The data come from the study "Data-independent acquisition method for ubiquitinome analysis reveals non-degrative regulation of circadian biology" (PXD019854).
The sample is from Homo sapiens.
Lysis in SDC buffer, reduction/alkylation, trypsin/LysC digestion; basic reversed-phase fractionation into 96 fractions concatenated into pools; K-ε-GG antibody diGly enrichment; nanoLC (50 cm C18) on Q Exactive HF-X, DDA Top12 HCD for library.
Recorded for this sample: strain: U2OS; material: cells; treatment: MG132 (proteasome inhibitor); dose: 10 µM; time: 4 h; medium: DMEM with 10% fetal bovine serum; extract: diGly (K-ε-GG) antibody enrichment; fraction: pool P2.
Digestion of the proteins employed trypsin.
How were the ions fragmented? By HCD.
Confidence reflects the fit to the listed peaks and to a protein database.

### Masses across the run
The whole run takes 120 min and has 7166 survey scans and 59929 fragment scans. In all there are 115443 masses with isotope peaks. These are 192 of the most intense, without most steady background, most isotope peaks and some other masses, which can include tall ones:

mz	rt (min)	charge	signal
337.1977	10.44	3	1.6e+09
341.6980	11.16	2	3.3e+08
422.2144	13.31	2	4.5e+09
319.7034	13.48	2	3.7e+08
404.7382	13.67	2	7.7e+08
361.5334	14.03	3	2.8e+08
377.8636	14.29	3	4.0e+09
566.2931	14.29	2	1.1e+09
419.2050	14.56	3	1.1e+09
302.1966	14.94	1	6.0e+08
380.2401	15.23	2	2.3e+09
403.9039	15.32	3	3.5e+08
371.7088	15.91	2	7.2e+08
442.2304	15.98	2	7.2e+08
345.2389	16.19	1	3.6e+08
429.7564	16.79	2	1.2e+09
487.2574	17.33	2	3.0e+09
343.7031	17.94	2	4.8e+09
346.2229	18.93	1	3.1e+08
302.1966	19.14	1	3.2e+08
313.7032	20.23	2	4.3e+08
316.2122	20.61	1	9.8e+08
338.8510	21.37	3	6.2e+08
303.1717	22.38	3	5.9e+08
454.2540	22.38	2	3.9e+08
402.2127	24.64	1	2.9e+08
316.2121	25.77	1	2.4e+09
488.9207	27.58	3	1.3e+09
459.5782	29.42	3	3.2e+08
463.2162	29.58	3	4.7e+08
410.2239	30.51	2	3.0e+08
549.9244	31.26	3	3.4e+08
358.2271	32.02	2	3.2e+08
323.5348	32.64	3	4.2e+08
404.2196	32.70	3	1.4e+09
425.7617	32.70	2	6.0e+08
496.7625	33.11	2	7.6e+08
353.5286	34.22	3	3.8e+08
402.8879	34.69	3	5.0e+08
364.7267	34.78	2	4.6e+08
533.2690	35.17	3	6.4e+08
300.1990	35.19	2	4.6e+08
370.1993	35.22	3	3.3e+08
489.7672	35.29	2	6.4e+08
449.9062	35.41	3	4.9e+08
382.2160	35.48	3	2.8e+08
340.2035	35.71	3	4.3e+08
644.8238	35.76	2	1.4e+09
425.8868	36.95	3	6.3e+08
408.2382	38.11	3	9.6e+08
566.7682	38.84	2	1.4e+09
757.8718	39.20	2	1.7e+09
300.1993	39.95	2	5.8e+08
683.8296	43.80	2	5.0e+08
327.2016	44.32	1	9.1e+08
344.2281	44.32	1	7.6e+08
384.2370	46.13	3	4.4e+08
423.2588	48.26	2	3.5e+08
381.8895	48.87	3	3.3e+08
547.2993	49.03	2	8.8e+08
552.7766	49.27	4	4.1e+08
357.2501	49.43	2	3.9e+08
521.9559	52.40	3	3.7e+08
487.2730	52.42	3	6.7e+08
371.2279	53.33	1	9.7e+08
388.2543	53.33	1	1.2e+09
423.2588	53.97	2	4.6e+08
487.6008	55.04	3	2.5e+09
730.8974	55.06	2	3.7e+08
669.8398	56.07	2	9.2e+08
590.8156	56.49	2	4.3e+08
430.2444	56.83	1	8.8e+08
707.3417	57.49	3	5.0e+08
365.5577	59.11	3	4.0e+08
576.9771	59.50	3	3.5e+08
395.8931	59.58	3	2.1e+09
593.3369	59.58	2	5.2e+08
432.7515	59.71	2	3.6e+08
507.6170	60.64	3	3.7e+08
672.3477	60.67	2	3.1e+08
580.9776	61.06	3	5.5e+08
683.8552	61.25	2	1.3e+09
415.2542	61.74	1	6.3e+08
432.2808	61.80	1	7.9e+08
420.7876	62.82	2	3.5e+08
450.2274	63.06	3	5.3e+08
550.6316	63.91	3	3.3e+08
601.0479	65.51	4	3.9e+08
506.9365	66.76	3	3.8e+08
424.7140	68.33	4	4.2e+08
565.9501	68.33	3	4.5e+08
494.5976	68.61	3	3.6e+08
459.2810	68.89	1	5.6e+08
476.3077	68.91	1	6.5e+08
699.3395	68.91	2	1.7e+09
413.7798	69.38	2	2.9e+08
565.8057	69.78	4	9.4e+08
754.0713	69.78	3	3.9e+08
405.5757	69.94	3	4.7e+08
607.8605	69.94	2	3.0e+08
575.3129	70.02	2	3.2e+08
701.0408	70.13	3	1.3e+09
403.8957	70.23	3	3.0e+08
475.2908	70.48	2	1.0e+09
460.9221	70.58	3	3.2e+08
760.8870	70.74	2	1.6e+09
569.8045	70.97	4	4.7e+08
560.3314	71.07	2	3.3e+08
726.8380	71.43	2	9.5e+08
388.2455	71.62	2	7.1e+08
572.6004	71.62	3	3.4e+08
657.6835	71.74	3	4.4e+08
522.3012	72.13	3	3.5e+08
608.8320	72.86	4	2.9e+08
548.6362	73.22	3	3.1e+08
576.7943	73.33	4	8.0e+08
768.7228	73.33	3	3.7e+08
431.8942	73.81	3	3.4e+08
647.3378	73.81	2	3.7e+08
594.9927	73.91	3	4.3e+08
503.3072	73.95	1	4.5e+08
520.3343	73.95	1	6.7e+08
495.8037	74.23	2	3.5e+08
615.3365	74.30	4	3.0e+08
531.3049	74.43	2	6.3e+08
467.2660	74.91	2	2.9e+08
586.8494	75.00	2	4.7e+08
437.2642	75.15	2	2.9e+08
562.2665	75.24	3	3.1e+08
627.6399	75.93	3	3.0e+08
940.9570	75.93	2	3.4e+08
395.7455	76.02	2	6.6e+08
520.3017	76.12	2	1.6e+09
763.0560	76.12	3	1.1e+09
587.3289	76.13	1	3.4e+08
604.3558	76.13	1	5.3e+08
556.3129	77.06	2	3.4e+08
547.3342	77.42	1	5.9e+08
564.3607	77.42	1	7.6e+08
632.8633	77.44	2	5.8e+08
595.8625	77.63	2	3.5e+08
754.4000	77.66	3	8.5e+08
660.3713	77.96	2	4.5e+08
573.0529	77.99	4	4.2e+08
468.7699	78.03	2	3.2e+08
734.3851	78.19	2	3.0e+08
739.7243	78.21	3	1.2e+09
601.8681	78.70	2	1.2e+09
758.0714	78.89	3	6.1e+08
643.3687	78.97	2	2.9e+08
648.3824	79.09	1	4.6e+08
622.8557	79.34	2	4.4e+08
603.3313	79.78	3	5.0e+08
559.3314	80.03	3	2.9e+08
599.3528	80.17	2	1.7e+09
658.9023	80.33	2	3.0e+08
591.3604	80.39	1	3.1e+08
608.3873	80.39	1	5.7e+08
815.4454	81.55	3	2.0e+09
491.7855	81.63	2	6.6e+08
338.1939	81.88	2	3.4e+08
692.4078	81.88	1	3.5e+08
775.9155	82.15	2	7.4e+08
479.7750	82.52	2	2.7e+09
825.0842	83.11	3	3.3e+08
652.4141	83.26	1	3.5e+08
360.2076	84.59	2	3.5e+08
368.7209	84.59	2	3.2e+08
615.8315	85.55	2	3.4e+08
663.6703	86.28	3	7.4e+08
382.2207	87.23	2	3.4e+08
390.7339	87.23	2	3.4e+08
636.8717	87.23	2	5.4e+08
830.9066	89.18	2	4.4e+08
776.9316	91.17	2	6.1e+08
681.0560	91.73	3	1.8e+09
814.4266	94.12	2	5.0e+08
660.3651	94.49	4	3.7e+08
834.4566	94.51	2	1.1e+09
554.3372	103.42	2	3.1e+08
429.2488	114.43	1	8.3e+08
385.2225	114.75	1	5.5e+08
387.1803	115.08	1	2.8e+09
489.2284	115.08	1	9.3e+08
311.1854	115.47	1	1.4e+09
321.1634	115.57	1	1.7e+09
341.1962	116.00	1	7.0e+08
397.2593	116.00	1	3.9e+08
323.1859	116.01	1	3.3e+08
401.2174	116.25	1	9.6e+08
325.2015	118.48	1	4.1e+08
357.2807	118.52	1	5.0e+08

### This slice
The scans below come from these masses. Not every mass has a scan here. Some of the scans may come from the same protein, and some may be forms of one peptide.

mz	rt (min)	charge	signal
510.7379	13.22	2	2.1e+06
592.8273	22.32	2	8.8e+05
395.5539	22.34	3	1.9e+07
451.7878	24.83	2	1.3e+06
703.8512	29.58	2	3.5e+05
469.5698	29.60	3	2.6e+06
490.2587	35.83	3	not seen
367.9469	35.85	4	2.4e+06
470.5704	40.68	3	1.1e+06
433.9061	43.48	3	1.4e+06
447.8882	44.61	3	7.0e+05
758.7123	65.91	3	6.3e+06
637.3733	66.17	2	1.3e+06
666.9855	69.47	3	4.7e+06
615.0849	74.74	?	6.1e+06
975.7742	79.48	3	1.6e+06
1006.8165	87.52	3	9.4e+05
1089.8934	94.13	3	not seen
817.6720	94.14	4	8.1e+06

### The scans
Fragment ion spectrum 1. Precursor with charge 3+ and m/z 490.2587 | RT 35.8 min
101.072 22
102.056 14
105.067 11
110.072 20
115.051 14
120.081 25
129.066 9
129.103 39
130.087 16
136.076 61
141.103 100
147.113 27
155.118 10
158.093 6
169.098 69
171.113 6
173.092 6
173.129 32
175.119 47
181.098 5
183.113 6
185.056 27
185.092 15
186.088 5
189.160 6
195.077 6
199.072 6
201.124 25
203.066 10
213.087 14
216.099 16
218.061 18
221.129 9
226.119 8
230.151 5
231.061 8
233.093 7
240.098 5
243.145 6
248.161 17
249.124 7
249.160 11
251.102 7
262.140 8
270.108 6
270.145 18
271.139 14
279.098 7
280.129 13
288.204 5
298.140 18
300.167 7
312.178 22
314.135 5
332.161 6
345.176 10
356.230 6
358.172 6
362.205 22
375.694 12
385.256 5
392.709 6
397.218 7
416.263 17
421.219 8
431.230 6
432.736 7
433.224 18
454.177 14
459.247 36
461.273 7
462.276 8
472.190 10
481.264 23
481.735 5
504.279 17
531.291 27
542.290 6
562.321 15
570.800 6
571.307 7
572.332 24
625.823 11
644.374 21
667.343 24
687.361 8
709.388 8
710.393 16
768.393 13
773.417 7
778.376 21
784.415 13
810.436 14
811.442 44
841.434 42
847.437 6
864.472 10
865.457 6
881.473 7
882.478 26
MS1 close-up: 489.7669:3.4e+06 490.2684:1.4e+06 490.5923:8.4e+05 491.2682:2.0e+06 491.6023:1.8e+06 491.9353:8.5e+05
Fragment assignments:
175.119,y(1) +R
312.178,y(2) +H
459.247,y(3) +F
572.332,y(4) +I
687.361,y(5) +D
784.415,y(6) +P
392.709,y(6)++
841.434,y(7) +G
421.219,y(7)++
542.290,y(8)++ +K(+114.04)
570.800,y(9)++ +G
201.124,b(2) +LS
158.093,y(1)-NH3
625.823,y(10)-H2O++
183.113,b(2)-H2O
173.129,a(2)
270.108,GPD internal
397.218,K(+114.04)GP internal
101.072,imm. Q
110.072,imm. H
120.081,imm. F
571.307,y(9)++ M+1
Potential peptides:
1. LSQGK(+114.04)GPDIFHR, probability 0.99

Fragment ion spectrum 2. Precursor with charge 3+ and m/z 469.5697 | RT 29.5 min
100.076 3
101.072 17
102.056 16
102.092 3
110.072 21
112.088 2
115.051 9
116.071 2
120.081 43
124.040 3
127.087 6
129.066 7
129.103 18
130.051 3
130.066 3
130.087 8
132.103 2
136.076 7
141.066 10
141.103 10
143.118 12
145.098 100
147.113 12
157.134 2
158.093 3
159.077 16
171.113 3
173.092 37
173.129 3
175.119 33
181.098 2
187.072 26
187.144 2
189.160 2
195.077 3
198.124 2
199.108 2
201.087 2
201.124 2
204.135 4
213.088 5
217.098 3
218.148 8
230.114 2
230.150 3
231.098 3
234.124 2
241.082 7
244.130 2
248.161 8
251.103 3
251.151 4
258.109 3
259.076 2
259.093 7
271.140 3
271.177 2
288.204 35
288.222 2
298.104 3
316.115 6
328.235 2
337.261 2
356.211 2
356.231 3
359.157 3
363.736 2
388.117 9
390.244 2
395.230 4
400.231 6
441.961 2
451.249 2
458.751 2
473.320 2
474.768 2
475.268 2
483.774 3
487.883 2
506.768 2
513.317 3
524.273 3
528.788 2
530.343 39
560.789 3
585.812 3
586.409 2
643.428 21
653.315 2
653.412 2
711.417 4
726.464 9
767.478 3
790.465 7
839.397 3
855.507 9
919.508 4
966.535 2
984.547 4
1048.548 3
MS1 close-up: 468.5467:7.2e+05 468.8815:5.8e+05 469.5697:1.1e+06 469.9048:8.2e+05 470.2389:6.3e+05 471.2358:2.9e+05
Fragment assignments:
175.119,y(1) +R
288.204,y(2) +I
530.343,y(3) +K(+114.04)
643.428,y(4) +I
790.465,y(5) +M(+15.99)
919.508,y(6) +E
1048.548,y(7) +E
173.092,b(2) +TA
230.114,b(3) +G
359.157,b(4) +E
158.093,y(1)-NH3
271.177,y(2)-NH3
513.317,y(3)-NH3
726.464,y(5)-CH4SO
855.507,y(6)-CH4SO
451.249,y(6)-H2O++
984.547,y(7)-CH4SO
145.098,a(2)
258.109,AGE internal
298.104,GEE-H2O internal
316.115,GEE internal
102.056,imm. E
112.088,imm. R-NH3
Potential peptides:
1. TAGEEEM(+15.99)IK(+114.04)IR, probability 0.99

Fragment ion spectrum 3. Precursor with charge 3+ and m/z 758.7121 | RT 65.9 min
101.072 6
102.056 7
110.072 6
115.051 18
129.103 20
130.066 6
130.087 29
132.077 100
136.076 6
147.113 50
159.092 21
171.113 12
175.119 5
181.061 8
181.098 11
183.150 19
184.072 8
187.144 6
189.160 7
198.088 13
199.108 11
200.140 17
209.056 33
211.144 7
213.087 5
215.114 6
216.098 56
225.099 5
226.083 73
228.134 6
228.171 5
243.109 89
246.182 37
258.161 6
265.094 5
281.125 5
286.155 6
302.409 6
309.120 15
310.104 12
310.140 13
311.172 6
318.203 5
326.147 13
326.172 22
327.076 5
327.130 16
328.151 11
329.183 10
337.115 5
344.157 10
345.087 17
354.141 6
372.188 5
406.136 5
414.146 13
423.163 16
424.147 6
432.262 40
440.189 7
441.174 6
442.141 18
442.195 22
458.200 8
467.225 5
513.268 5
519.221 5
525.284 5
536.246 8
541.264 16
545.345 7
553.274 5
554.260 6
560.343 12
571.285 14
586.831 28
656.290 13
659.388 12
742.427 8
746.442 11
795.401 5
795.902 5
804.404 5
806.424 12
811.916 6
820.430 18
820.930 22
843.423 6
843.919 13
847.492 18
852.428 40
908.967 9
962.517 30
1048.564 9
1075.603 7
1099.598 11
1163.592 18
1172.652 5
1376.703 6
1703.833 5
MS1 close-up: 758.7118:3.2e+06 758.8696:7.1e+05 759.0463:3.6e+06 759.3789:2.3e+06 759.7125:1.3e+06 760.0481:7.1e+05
Fragment assignments:
147.113,y(1) +K
246.182,y(2) +V
432.262,y(3) +W
545.345,y(4) +L
659.388,y(5) +N
806.424,y(6) +M(+15.99)
1048.564,y(7) +K(+114.04)
1163.592,y(8) +D
1376.703,y(10) +NV
1703.833,y(13) +PTE
852.428,y(13)++
908.967,y(14)++ +L
243.109,b(2) +NQ
344.157,b(3) +T
458.200,b(4) +N
571.285,b(5) +L
129.103,y(1)-H2O
130.087,y(1)-NH3
228.171,y(2)-H2O
742.427,y(6)-CH4SO
1099.598,y(8)-CH4SO
820.430,y(13)-CH4SO++
843.423,y(13)-H2O++
843.919,y(13)-NH3++
225.099,b(2)-H2O
226.083,b(2)-NH3
326.147,b(3)-H2O
327.130,b(3)-NH3
440.189,b(4)-H2O
441.174,b(4)-NH3
553.274,b(5)-H2O
554.260,b(5)-NH3
215.114,a(2)
310.140,PTE-H2O internal
311.172,TNL-H2O internal
328.151,PTE internal
329.183,TNL internal
442.195,PTEN internal
541.264,PTENV internal
656.290,PTENVD internal
101.072,imm. Q
102.056,imm. E
159.092,imm. W
820.930,y(13)-CH4SO++ M+1
Potential peptides:
1. NQTNLPTENVDK(+114.04)M(+15.99)NLWVK, probability 0.99

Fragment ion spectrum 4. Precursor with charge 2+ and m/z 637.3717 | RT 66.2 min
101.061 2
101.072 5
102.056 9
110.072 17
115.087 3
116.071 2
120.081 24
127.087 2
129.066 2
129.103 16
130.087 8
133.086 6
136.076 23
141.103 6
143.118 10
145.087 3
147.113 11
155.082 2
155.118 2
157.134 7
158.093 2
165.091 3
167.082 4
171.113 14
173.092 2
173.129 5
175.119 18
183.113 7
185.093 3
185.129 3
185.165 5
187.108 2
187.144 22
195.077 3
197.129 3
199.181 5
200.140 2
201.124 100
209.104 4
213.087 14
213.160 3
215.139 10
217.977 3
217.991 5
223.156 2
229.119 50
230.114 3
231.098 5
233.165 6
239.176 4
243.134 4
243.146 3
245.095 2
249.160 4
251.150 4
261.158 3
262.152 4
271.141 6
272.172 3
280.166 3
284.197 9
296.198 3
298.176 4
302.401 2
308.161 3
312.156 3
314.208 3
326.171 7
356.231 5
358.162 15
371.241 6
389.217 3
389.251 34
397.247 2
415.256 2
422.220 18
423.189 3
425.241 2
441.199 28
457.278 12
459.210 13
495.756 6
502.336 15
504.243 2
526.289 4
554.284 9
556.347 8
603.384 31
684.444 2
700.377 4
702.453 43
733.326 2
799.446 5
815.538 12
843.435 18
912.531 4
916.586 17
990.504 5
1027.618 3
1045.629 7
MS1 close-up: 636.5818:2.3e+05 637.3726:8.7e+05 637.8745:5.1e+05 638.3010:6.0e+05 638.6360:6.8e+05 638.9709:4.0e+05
Fragment assignments:
147.113,y(1) +K
389.251,y(2) +K(+114.04)
502.336,y(3) +L
603.384,y(4) +T
702.453,y(5) +V
815.538,y(6) +I
916.586,y(7) +T
1045.629,y(8) +E
229.119,b(2) +DL
358.162,b(3) +E
459.210,b(4) +T
129.103,y(1)-H2O
130.087,y(1)-NH3
371.241,y(2)-H2O
684.444,y(5)-H2O
1027.618,y(8)-H2O
441.199,b(4)-H2O
554.284,b(5)-H2O
201.124,a(2)
185.165,IV-CO internal
187.144,TI-CO internal
197.129,TI-H2O internal
213.087,ET-H2O internal
213.160,IV internal
215.139,TI internal
231.098,ET internal
243.134,LE internal
296.198,TIV-H2O internal
314.208,TIV internal
356.231,LK(+114.04) internal
415.256,TIVT internal
457.278,TLK(+114.04) internal
556.347,VTLK(+114.04) internal
102.056,imm. E
Potential peptides:
1. DLETIVTLK(+114.04)K, probability 0.99

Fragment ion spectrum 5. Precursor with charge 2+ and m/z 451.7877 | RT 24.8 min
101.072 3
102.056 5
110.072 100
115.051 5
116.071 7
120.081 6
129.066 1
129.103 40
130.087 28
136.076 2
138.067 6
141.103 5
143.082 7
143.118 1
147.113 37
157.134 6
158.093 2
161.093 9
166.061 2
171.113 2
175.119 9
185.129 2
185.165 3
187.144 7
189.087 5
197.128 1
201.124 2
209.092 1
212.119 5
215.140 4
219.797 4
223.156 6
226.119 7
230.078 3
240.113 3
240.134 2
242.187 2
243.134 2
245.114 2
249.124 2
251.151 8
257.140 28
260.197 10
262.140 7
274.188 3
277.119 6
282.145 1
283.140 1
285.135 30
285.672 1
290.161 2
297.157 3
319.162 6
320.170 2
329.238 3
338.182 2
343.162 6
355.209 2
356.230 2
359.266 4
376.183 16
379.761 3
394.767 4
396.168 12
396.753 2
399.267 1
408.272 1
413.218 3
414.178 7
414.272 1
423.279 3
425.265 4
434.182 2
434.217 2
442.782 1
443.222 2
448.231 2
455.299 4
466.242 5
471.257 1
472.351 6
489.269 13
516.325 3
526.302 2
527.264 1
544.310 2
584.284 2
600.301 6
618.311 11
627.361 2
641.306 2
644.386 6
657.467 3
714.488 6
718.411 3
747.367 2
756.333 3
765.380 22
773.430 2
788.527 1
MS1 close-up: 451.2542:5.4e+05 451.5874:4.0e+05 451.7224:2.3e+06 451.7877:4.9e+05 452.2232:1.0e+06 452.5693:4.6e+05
Fragment assignments:
147.113,y(1) +K
260.197,y(2) +L
359.266,y(3) +V
472.351,y(4) +L
714.488,y(5) +K(+114.04)
408.272,y(6)++ +T
189.087,b(2) +ST
544.310,b(4) +K(+114.04)L
129.103,y(1)-H2O
130.087,y(1)-NH3
242.187,y(2)-H2O
399.267,y(6)-H2O++
413.218,b(3)-H2O
526.302,b(4)-H2O
161.093,a(2)
442.782,p-H2O++
Potential peptides:
1. STK(+114.04)LVLK, probability 0.99
Likely co-fragmented peptide: HFELGGDK (2+), giving y(2) 262.140, b(2) 285.135, y(3) 319.162, y(4) 376.183, b(3) 414.178, y(5) 489.269, b(4) 527.264, b(5) 584.284, y(6) 618.311, b(6) 641.306, b(7) 756.333, y(7) 765.380

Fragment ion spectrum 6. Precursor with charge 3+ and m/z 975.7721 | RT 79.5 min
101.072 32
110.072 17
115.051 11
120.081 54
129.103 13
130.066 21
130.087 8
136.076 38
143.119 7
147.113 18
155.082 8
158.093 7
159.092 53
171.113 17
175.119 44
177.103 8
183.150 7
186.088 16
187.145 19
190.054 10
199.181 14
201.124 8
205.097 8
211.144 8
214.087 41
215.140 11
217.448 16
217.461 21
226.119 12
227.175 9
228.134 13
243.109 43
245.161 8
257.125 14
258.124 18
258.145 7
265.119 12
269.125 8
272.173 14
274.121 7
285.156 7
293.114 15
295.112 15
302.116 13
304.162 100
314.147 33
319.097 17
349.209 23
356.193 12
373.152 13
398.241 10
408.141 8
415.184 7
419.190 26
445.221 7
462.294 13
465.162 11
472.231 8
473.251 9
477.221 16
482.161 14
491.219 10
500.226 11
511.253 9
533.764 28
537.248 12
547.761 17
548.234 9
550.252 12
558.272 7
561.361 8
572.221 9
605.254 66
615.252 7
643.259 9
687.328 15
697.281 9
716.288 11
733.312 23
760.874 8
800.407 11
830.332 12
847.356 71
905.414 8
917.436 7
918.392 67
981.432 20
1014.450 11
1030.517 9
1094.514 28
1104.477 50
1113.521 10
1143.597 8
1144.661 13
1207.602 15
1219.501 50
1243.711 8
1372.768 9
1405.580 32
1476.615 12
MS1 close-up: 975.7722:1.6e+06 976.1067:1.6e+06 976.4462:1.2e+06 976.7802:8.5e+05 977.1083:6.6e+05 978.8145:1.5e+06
Fragment assignments:
175.119,y(1) +R
304.162,y(2) +E
419.190,y(3) +D
548.234,y(4) +E
605.254,y(5) +G
733.312,y(6) +Q
847.356,y(7) +N
918.392,y(8) +A
1104.477,y(9) +W
1219.501,y(10) +D
1405.580,y(11) +W
1476.615,y(12) +A
295.112,b(2) +FM(+15.99)
537.248,b(3) +K(+114.04)
697.281,b(4) +C(+57.02)
981.432,b(8)
491.219,b(8)++
1094.514,b(9) +L
547.761,b(9)++
1207.602,b(10) +I
760.874,b(14)++
158.093,y(1)-NH3
716.288,y(6)-NH3
830.332,y(7)-NH3
473.251,b(3)-CH4SO
917.436,b(8)-CH4SO
1030.517,b(9)-CH4SO
1143.597,b(10)-CH4SO
115.051,GG internal
143.119,GL-CO internal
171.113,GL internal
186.088,GQ internal
199.181,LL-CO internal
227.175,LL internal
228.134,GGL internal
243.109,NQ internal
257.125,GQA internal
258.124,AW internal
274.121,WD-CO internal
285.156,GGGL internal
302.116,WD internal
314.147,ANQ internal
356.193,IGGQ internal
373.152,AWD internal
500.226,WANQ internal
101.072,imm. Q
120.081,imm. F
159.092,imm. W
Potential peptides:
1. FM(+15.99)K(+114.04)C(+57.02)GGGLLIGGQAWDWANQGEDER, probability 0.99

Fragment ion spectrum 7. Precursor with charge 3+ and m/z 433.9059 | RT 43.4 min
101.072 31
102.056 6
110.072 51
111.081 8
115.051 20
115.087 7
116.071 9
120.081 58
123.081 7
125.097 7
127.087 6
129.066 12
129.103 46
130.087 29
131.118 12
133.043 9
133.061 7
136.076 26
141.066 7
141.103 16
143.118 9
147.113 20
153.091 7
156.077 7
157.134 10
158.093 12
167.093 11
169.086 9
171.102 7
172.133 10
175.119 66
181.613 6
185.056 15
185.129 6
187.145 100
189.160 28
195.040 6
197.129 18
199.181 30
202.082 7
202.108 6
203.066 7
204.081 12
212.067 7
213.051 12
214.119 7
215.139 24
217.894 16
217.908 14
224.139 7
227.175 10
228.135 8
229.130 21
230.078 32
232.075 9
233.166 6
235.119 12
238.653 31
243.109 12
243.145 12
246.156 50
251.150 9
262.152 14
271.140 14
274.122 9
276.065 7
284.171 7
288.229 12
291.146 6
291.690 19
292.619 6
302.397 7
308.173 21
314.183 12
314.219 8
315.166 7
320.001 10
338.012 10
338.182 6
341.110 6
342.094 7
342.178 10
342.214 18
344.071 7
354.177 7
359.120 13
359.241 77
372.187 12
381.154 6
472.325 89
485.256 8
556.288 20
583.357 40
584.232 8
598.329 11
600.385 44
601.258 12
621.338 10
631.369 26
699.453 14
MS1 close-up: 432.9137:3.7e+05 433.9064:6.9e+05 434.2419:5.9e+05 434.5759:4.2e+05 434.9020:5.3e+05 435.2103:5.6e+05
Fragment assignments:
175.119,y(1) +R
246.156,y(2) +A
359.241,y(3) +L
472.325,y(4) +L
600.385,y(5) +Q
699.453,y(6) +V
230.078,b(2) +DN
359.120,b(3) +E
601.258,b(4) +K(+114.04)
158.093,y(1)-NH3
229.130,y(2)-NH3
342.214,y(3)-NH3
583.357,y(5)-NH3
212.067,b(2)-H2O
213.051,b(2)-NH3
341.110,b(3)-H2O
342.094,b(3)-NH3
584.232,b(4)-NH3
292.619,b(4)-NH3++
202.082,a(2)
101.072,imm. Q
102.056,imm. E
Potential peptides:
1. DNEK(+114.04)VQLLAR, probability 0.99

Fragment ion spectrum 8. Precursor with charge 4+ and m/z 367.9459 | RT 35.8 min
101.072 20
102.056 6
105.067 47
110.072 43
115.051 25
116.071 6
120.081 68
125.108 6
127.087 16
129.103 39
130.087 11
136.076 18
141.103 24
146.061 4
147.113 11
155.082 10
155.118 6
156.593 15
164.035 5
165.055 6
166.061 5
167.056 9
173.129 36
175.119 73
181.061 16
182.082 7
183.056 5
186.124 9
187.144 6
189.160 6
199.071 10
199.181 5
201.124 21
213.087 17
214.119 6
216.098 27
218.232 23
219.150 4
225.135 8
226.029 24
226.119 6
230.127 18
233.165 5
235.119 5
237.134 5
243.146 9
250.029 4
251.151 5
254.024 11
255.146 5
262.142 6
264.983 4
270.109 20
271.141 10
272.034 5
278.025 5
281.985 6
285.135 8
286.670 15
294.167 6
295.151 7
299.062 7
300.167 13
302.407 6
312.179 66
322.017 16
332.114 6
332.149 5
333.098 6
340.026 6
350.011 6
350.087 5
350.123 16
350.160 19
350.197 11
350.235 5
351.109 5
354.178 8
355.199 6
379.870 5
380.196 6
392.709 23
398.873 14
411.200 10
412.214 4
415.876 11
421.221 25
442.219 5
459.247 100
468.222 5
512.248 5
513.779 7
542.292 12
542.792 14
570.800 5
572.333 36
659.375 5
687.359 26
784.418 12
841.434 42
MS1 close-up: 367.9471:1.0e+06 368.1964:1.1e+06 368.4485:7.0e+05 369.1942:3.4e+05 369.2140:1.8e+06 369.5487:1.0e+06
The same neutral mass as scan 1, in a different charge state and at about the same time. The peaks in common include that scan's y(4), y(5), y(6), y(6)++, y(7), y(7)++, y(8)++ and y(9)++.
Fragment assignments:
175.119,y(1) +R
312.179,y(2) +H
156.593,y(2)++
459.247,y(3) +F
230.127,y(3)++
572.333,y(4) +I
286.670,y(4)++
687.359,y(5) +D
784.418,y(6) +P
392.709,y(6)++
262.142,y(6)+++
841.434,y(7) +G
421.221,y(7)++
542.292,y(8)++ +K(+114.04)
570.800,y(9)++ +G
201.124,b(2) +LS
294.167,y(2)-H2O
295.151,y(2)-NH3
442.219,y(3)-NH3
412.214,y(7)-H2O++
173.129,a(2)
127.087,GP-CO internal
155.082,GP internal
213.087,PD internal
216.098,SQ internal
270.109,GPD internal
285.135,FH internal
300.167,GK(+114.04) internal
512.248,K(+114.04)GPD internal
101.072,imm. Q
110.072,imm. H
120.081,imm. F
542.792,y(8)++ M+1
Potential peptides:
1. LSQGK(+114.04)GPDIFHR, probability 0.99

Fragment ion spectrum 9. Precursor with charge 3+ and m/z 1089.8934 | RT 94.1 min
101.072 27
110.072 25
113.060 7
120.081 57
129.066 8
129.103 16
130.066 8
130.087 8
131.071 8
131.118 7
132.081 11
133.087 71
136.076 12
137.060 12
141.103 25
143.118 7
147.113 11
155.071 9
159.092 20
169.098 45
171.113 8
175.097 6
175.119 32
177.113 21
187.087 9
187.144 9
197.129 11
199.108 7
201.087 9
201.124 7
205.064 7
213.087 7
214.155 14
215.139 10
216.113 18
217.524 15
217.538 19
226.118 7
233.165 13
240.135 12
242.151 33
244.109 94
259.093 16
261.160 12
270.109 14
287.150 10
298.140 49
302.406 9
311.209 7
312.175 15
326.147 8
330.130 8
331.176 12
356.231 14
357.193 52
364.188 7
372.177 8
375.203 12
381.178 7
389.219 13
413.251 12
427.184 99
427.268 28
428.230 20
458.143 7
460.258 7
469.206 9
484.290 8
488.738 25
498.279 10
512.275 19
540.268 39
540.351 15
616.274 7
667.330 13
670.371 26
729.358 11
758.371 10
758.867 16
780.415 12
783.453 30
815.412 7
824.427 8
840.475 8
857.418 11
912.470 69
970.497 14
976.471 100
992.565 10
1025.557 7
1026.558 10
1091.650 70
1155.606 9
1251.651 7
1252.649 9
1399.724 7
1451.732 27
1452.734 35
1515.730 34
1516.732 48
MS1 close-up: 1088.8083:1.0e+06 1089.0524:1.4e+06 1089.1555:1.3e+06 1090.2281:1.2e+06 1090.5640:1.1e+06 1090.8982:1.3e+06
Fragment assignments:
175.119,y(1) +R
312.175,y(2) +H
498.279,y(4) +SV
976.471,y(8)
488.738,y(8)++
1515.730,y(13)
758.371,y(13)++
244.109,b(2) +GW
357.193,b(3) +L
428.230,b(4) +A
670.371,b(5) +K(+114.04)
783.453,b(6) +L
840.475,b(7) +G
1251.651,b(12)
912.470,y(8)-CH4SO
1025.557,y(9)-CH4SO
1451.732,y(13)-CH4SO
460.258,b(8)-H2O++
216.113,a(2)
270.109,GPD internal
298.140,PAE internal
330.130,AEE internal
372.177,EEI internal
389.219,FLQ internal
413.251,K(+114.04)LG internal
427.184,PAEE internal
427.268,LAK(+114.04) internal
484.290,AK(+114.04)LG internal
540.268,PAEEI internal
540.351,LAK(+114.04)L internal
101.072,imm. Q
110.072,imm. H
120.081,imm. F
136.076,imm. Y
159.092,imm. W
758.867,y(13)++ M+1
1252.649,b(12) M+1
1452.734,y(13)-CH4SO M+1
1516.732,y(13) M+1
Potential peptides:
1. GWLAK(+114.04)LGPDGAAFLQIPAEEIPAYM(+15.99)SVHR, probability 0.90

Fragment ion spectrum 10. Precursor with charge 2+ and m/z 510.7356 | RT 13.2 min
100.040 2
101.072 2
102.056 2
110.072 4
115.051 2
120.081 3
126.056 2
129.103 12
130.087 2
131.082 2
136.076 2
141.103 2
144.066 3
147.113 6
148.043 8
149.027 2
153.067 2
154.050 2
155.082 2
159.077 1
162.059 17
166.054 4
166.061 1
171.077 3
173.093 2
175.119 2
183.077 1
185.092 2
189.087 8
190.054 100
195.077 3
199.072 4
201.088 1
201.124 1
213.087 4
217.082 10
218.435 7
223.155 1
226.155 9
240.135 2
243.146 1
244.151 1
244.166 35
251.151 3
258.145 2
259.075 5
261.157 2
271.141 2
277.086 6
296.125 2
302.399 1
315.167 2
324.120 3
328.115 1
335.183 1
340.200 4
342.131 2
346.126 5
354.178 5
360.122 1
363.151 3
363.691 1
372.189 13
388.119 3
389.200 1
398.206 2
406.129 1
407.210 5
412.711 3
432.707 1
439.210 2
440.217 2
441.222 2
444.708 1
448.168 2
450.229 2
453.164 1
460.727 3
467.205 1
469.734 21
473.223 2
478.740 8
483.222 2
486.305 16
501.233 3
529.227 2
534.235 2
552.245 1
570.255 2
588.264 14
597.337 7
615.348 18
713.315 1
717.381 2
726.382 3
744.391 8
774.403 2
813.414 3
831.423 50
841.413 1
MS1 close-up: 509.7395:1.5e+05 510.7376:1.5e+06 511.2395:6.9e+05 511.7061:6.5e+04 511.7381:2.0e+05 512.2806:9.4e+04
Fragment assignments:
147.113,y(1) +K
244.166,y(2) +P
486.305,y(3) +K(+114.04)
615.348,y(4) +E
744.391,y(5) +E
831.423,y(6) +S
190.054,b(1) +(+42.01)-M(+15.99)
277.086,b(2) +S
406.129,b(3) +E
129.103,y(1)-H2O
130.087,y(1)-NH3
226.155,y(2)-H2O
597.337,y(4)-H2O
726.382,y(5)-H2O
363.691,y(5)-H2O++
813.414,y(6)-H2O
407.210,y(6)-H2O++
213.087,b(2)-CH4SO
259.075,b(2)-H2O
342.131,b(3)-CH4SO
388.119,b(3)-H2O
713.315,b(5)-CH4SO
162.059,a(1)
478.740,p-CH4SO++
189.087,SE-CO internal
199.072,SE-H2O internal
217.082,SE internal
328.115,SEE-H2O internal
340.200,K(+114.04)P internal
346.126,SEE internal
354.178,EK(+114.04)-H2O internal
372.189,EK(+114.04) internal
483.222,EEK(+114.04)-H2O internal
501.233,EEK(+114.04) internal
588.264,SEEK(+114.04) internal
102.056,imm. E
Potential peptides:
1. (+42.01)-M(+15.99)SEEK(+114.04)PK, probability 0.99

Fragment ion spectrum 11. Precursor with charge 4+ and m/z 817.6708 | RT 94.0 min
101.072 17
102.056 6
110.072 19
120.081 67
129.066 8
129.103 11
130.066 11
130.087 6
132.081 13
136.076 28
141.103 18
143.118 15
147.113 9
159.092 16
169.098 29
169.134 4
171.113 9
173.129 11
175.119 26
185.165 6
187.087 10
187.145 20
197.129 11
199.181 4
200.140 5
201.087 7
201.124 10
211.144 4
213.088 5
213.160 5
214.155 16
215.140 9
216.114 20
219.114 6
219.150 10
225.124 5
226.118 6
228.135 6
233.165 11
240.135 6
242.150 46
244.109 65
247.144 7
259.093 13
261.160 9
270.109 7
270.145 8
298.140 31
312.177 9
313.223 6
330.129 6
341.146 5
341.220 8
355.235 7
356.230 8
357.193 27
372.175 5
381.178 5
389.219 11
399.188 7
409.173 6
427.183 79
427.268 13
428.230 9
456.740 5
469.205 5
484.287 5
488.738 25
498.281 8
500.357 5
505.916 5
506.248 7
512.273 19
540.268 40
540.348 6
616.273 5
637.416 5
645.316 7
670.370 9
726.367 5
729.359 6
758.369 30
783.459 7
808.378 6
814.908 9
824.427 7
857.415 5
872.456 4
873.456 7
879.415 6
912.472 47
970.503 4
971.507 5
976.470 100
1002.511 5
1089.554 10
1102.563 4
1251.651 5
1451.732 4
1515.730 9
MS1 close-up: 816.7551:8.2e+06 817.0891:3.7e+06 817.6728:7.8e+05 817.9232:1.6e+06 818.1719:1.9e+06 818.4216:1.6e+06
Same neutral mass as scan 9, at another charge and at about the same time. The peaks in common include that scan's b(12), y(1), y(2), y(4), y(8), y(8)++, y(13) and y(13)++.
Fragment assignments:
175.119,y(1) +R
312.177,y(2) +H
498.281,y(4) +SV
645.316,y(5) +M(+15.99)
808.378,y(6) +Y
879.415,y(7) +A
976.470,y(8) +P
488.738,y(8)++
1089.554,y(9) +I
1515.730,y(13)
758.369,y(13)++
505.916,y(13)+++
814.908,y(14)++ +I
244.109,b(2) +GW
357.193,b(3) +L
428.230,b(4) +A
670.370,b(5) +K(+114.04)
783.459,b(6) +L
1251.651,b(12)
912.472,y(8)-CH4SO
456.740,y(8)-CH4SO++
1451.732,y(13)-CH4SO
726.367,y(13)-CH4SO++
216.114,a(2)
270.109,GPD internal
298.140,PAE internal
330.129,AEE internal
341.146,PDGA internal
355.235,LQI internal
372.175,EEI internal
389.219,FLQ internal
427.183,PAEE internal
427.268,LAK(+114.04) internal
484.287,AK(+114.04)LG internal
540.268,PAEEI internal
540.348,LAK(+114.04)L internal
101.072,imm. Q
102.056,imm. E
110.072,imm. H
120.081,imm. F
136.076,imm. Y
159.092,imm. W
506.248,y(13)+++ M+1
Potential peptides:
1. GWLAK(+114.04)LGPDGAAFLQIPAEEIPAYM(+15.99)SVHR, probability 0.99

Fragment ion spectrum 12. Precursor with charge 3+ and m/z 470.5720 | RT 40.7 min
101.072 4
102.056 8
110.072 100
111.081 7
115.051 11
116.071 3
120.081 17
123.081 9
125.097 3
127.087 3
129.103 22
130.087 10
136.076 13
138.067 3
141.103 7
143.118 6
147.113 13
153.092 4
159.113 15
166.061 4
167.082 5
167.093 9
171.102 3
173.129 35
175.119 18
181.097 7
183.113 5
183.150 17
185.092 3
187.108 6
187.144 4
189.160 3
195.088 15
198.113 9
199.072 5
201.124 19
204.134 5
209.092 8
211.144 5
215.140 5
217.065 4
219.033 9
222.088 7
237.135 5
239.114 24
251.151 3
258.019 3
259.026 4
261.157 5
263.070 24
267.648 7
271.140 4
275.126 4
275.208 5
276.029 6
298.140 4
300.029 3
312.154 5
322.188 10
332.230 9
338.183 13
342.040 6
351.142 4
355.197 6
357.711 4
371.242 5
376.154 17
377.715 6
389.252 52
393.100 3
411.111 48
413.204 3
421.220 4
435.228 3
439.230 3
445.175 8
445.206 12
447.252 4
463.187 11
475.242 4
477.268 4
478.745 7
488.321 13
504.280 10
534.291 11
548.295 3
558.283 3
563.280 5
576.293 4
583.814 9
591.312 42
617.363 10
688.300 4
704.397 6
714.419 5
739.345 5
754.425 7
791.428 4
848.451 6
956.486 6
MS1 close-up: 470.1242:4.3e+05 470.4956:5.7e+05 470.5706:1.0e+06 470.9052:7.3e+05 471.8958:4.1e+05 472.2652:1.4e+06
Fragment assignments:
147.113,y(1) +K
389.252,y(2) +K(+114.04)
504.280,y(3) +D
591.312,y(4) +S
704.397,y(5) +L
791.428,y(6) +S
848.451,y(7) +G
263.070,b(2) +M(+15.99)D
376.154,b(3) +L
463.187,b(4) +S
129.103,y(1)-H2O
130.087,y(1)-NH3
371.242,y(2)-H2O
199.072,b(2)-CH4SO
312.154,b(3)-CH4SO
445.175,b(4)-H2O
688.300,b(7)-H2O
445.206,SDK(+114.04) internal
Potential peptides:
1. M(+15.99)DLSVGSLSDK(+114.04)K, probability 0.99

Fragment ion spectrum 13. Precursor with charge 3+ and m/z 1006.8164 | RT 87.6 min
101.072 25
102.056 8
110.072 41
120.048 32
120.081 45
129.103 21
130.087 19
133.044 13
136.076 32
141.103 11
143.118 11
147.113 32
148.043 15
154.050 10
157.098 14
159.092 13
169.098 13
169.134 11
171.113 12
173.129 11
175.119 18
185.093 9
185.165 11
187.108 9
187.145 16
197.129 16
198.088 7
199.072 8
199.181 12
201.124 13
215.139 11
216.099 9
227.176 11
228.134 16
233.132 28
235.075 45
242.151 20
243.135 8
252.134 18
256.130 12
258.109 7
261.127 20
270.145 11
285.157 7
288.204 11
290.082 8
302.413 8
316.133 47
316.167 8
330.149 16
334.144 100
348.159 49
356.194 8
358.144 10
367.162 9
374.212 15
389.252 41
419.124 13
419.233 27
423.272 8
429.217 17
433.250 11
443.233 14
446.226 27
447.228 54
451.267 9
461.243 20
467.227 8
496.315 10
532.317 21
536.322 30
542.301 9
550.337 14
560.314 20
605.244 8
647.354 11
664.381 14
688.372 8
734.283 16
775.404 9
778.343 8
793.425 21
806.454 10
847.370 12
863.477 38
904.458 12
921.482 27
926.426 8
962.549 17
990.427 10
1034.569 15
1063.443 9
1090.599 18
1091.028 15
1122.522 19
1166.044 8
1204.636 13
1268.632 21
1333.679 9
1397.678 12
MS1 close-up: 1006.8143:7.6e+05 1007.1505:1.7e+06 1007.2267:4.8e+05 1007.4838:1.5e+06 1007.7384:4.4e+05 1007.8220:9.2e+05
Fragment assignments:
147.113,y(1) +K
389.252,y(2) +K(+114.04)
536.322,y(3) +F
664.381,y(4) +Q
793.425,y(5) +E
921.482,y(6) +Q
461.243,y(6)++
1034.569,y(7) +I
1268.632,y(9) +SM(+15.99)
1397.678,y(10) +E
1122.522,y(17)++
1166.044,y(18)++ +S
187.108,b(2) +VS
334.144,b(3) +M(+15.99)
447.228,b(4) +I
560.314,b(5) +L
688.372,b(6) +Q
775.404,b(7) +S
129.103,y(1)-H2O
130.087,y(1)-NH3
647.354,y(4)-NH3
904.458,y(6)-NH3
1204.636,y(9)-CH4SO
1333.679,y(10)-CH4SO
169.098,b(2)-H2O
270.145,b(3)-CH4SO
316.133,b(3)-H2O
429.217,b(4)-H2O
496.315,b(5)-CH4SO
542.301,b(5)-H2O
419.233,a(4)
532.317,a(5)
256.130,SPA internal
316.167,PAF internal
330.149,SM(+15.99)I-H2O internal
348.159,SM(+15.99)I internal
374.212,M(+15.99)IL internal
419.124,C(+57.02)EE internal
605.244,PAFC(+57.02)E internal
734.283,PAFC(+57.02)EE internal
101.072,imm. Q
102.056,imm. E
120.081,imm. F
133.044,imm. C(cam)
Potential peptides:
1. VSM(+15.99)ILQSPAFC(+57.02)EELESM(+15.99)IQEQFK(+114.04)K, probability 0.99

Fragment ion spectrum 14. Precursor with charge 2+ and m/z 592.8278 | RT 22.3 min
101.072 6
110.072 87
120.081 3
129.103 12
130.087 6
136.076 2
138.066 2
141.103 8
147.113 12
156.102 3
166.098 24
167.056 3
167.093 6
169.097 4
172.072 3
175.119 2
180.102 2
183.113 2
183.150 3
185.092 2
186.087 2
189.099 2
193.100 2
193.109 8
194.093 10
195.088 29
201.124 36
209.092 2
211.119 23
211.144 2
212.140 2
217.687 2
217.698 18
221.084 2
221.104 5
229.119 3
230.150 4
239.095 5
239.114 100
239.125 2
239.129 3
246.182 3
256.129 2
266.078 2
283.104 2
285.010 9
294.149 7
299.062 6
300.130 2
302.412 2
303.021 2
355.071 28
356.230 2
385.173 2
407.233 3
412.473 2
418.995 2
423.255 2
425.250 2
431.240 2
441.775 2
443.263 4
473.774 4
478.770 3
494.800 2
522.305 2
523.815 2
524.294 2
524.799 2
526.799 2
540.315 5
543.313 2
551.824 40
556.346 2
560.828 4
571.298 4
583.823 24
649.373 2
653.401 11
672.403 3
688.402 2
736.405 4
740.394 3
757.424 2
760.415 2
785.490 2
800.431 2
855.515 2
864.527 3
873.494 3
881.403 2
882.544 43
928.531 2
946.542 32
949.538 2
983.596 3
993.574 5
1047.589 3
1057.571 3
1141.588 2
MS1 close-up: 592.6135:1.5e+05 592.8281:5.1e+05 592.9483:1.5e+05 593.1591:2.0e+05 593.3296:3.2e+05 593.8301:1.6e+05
Fragment assignments:
147.113,y(1) +K
294.149,y(2) +M(+15.99)
407.233,y(3) +L
649.373,y(4) +K(+114.04)
736.405,y(5) +S
425.250,y(6)++ +L
946.542,y(7) +P
473.774,y(7)++
1047.589,y(8) +T
524.294,y(8)++
239.114,b(2) +HT
129.103,y(1)-H2O
130.087,y(1)-NH3
230.150,y(2)-CH4SO
672.403,y(5)-CH4SO
785.490,y(6)-CH4SO
882.544,y(7)-CH4SO
928.531,y(7)-H2O
441.775,y(7)-CH4SO++
983.596,y(8)-CH4SO
221.104,b(2)-H2O
431.240,b(4)-H2O
760.415,b(6)-H2O
873.494,b(7)-H2O
211.119,a(2)
560.828,p-CH4SO++
583.823,p-H2O++
183.113,LS-H2O internal
183.150,PL-CO internal
201.124,LS internal
211.144,PL internal
356.230,K(+114.04)L internal
443.263,LSK(+114.04) internal
540.315,PLSK(+114.04) internal
556.346,LSK(+114.04)L internal
653.401,PLSK(+114.04)L internal
800.431,PLSK(+114.04)LM(+15.99) internal
110.072,imm. H
524.799,y(8)++ M+1
Potential peptides:
1. HTPLSK(+114.04)LM(+15.99)K, probability 0.99

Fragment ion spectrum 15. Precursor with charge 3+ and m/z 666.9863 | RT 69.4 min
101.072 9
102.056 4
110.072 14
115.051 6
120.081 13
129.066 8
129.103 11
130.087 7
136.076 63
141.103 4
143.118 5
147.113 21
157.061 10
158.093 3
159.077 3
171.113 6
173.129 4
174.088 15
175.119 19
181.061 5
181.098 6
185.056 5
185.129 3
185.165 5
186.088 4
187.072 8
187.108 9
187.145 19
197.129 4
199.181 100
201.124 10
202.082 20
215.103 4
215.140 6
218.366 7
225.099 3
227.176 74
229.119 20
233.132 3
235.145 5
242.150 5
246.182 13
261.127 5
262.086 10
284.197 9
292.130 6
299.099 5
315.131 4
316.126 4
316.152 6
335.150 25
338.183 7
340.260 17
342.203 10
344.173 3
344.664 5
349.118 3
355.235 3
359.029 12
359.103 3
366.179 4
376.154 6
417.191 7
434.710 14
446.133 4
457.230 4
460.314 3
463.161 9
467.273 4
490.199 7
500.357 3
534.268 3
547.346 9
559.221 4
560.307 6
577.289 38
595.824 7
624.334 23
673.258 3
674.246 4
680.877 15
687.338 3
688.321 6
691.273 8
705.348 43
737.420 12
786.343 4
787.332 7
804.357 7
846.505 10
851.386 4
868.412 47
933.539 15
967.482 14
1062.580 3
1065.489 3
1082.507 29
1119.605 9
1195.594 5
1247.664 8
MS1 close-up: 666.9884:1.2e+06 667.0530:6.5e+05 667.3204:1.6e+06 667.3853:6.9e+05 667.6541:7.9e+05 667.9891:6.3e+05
Fragment assignments:
175.119,y(1) +R
335.150,y(2) +C(+57.02)
577.289,y(3) +K(+114.04)
705.348,y(4) +Q
868.412,y(5) +Y
434.710,y(5)++
967.482,y(6) +V
1082.507,y(7) +D
1195.594,y(8) +I
202.082,b(2) +NS
316.126,b(3) +N
463.161,b(4) +M(+15.99)
691.273,b(6) +LD
804.357,b(7) +L
158.093,y(1)-NH3
687.338,y(4)-H2O
688.321,y(4)-NH3
344.664,y(4)-NH3++
851.386,y(5)-NH3
1065.489,y(7)-NH3
185.056,b(2)-NH3
299.099,b(3)-NH3
446.133,b(4)-NH3
559.221,b(5)-NH3
673.258,b(6)-H2O
674.246,b(6)-NH3
786.343,b(7)-H2O
787.332,b(7)-NH3
174.088,a(2)
342.203,LDL internal
349.118,SNM(+15.99) internal
376.154,M(+15.99)LD internal
457.230,DLID internal
490.199,NM(+15.99)LD internal
534.268,YQK(+114.04) internal
101.072,imm. Q
136.076,imm. Y
Potential peptides:
1. NSNM(+15.99)LDLIDVYQK(+114.04)C(+57.02)R, probability 0.99

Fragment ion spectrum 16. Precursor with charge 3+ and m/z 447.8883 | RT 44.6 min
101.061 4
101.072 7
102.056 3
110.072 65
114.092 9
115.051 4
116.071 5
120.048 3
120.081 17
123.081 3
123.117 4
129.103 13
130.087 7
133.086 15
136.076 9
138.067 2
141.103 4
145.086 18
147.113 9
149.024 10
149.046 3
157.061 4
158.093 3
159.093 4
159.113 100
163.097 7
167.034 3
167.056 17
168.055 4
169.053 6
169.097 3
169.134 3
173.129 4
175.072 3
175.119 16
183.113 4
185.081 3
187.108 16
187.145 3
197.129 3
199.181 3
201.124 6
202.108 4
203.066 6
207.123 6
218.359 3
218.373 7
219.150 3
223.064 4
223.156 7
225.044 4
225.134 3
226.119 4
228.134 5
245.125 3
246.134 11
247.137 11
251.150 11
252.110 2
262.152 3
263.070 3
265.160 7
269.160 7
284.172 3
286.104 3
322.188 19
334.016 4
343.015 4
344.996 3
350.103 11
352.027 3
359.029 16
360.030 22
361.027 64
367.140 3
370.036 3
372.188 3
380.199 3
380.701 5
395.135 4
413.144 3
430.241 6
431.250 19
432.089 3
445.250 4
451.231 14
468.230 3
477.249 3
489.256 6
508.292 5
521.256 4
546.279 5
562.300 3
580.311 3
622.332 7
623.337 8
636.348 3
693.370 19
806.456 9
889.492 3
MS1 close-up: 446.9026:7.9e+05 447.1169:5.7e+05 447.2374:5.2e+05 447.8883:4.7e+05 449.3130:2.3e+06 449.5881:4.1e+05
Fragment assignments:
175.119,y(1) +R
322.188,y(2) +F
451.231,y(3) +E
226.119,y(3)++
693.370,y(4) +K(+114.04)
806.456,y(5) +I
477.249,y(6)++ +M(+15.99)
187.108,b(2) +SV
158.093,y(1)-NH3
889.492,y(6)-CH4SO
445.250,y(6)-CH4SO++
169.097,b(2)-H2O
159.113,a(2)
350.103,SDM(+15.99) internal
102.056,imm. E
120.081,imm. F
Potential peptides:
1. SVSDM(+15.99)IK(+114.04)EFR, probability 0.99

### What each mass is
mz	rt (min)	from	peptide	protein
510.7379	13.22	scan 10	(+42.01)-M(+15.99)SEEK(+114.04)PK	SUMO3
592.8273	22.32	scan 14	HTPLSK(+114.04)LM(+15.99)K	SUMO3 (or a close relative)
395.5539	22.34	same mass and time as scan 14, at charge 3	HTPLSK(+114.04)LM(+15.99)K	SUMO3 (or a close relative)
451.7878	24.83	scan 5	STK(+114.04)LVLK	FRG1
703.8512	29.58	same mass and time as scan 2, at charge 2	TAGEEEM(+15.99)IK(+114.04)IR	FRG1
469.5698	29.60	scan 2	TAGEEEM(+15.99)IK(+114.04)IR	FRG1
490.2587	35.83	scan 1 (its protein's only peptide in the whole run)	LSQGK(+114.04)GPDIFHR	RHPN1 (rests on one peptide)
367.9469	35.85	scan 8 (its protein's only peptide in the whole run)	LSQGK(+114.04)GPDIFHR	RHPN1 (rests on one peptide)
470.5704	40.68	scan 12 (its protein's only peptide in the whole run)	M(+15.99)DLSVGSLSDK(+114.04)K	TNRC6B (rests on one peptide)
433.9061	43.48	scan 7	DNEK(+114.04)VQLLAR	PARPBP
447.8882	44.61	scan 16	SVSDM(+15.99)IK(+114.04)EFR	PARPBP
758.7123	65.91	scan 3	NQTNLPTENVDK(+114.04)M(+15.99)NLWVK	TCAF1
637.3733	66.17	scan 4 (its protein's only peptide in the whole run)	DLETIVTLK(+114.04)K	DDIAS (rests on one peptide)
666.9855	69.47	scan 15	NSNM(+15.99)LDLIDVYQK(+114.04)C(+57.02)R	PARPBP
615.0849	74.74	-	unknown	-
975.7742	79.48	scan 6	FM(+15.99)K(+114.04)C(+57.02)GGGLLIGGQAWDWANQGEDER	TCAF1
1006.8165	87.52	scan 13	VSM(+15.99)ILQSPAFC(+57.02)EELESM(+15.99)IQEQFK(+114.04)K	ADD1
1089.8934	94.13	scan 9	GWLAK(+114.04)LGPDGAAFLQIPAEEIPAYM(+15.99)SVHR	TCAF1
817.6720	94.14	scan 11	GWLAK(+114.04)LGPDGAAFLQIPAEEIPAYM(+15.99)SVHR	TCAF1

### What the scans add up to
- Scans 2 and 5: 2 peptides of Protein FRG1 (FRG1, Q14331). These scans cover residues 9-15 and 171-181 of its 258 residues.
- Scans 3, 6, 9 and 11: 3 peptides of TRPM8 channel-associated factor 1 (TCAF1, Q9Y4C2). These scans cover residues 141-165, 435-463 and 854-871 of its 921 residues.
- Scans 7, 15 and 16: 3 peptides of PCNA-interacting partner (PARPBP, Q9NWS1). These scans cover residues 8-17, 101-115 and 162-171 of its 579 residues.
- Scans 10 and 14: 2 peptides of Small ubiquitin-related modifier 3 (SUMO3, P55854). These scans cover residues 1-7 and 36-44 of its 103 residues. 1 of the peptides could also come from a close relative.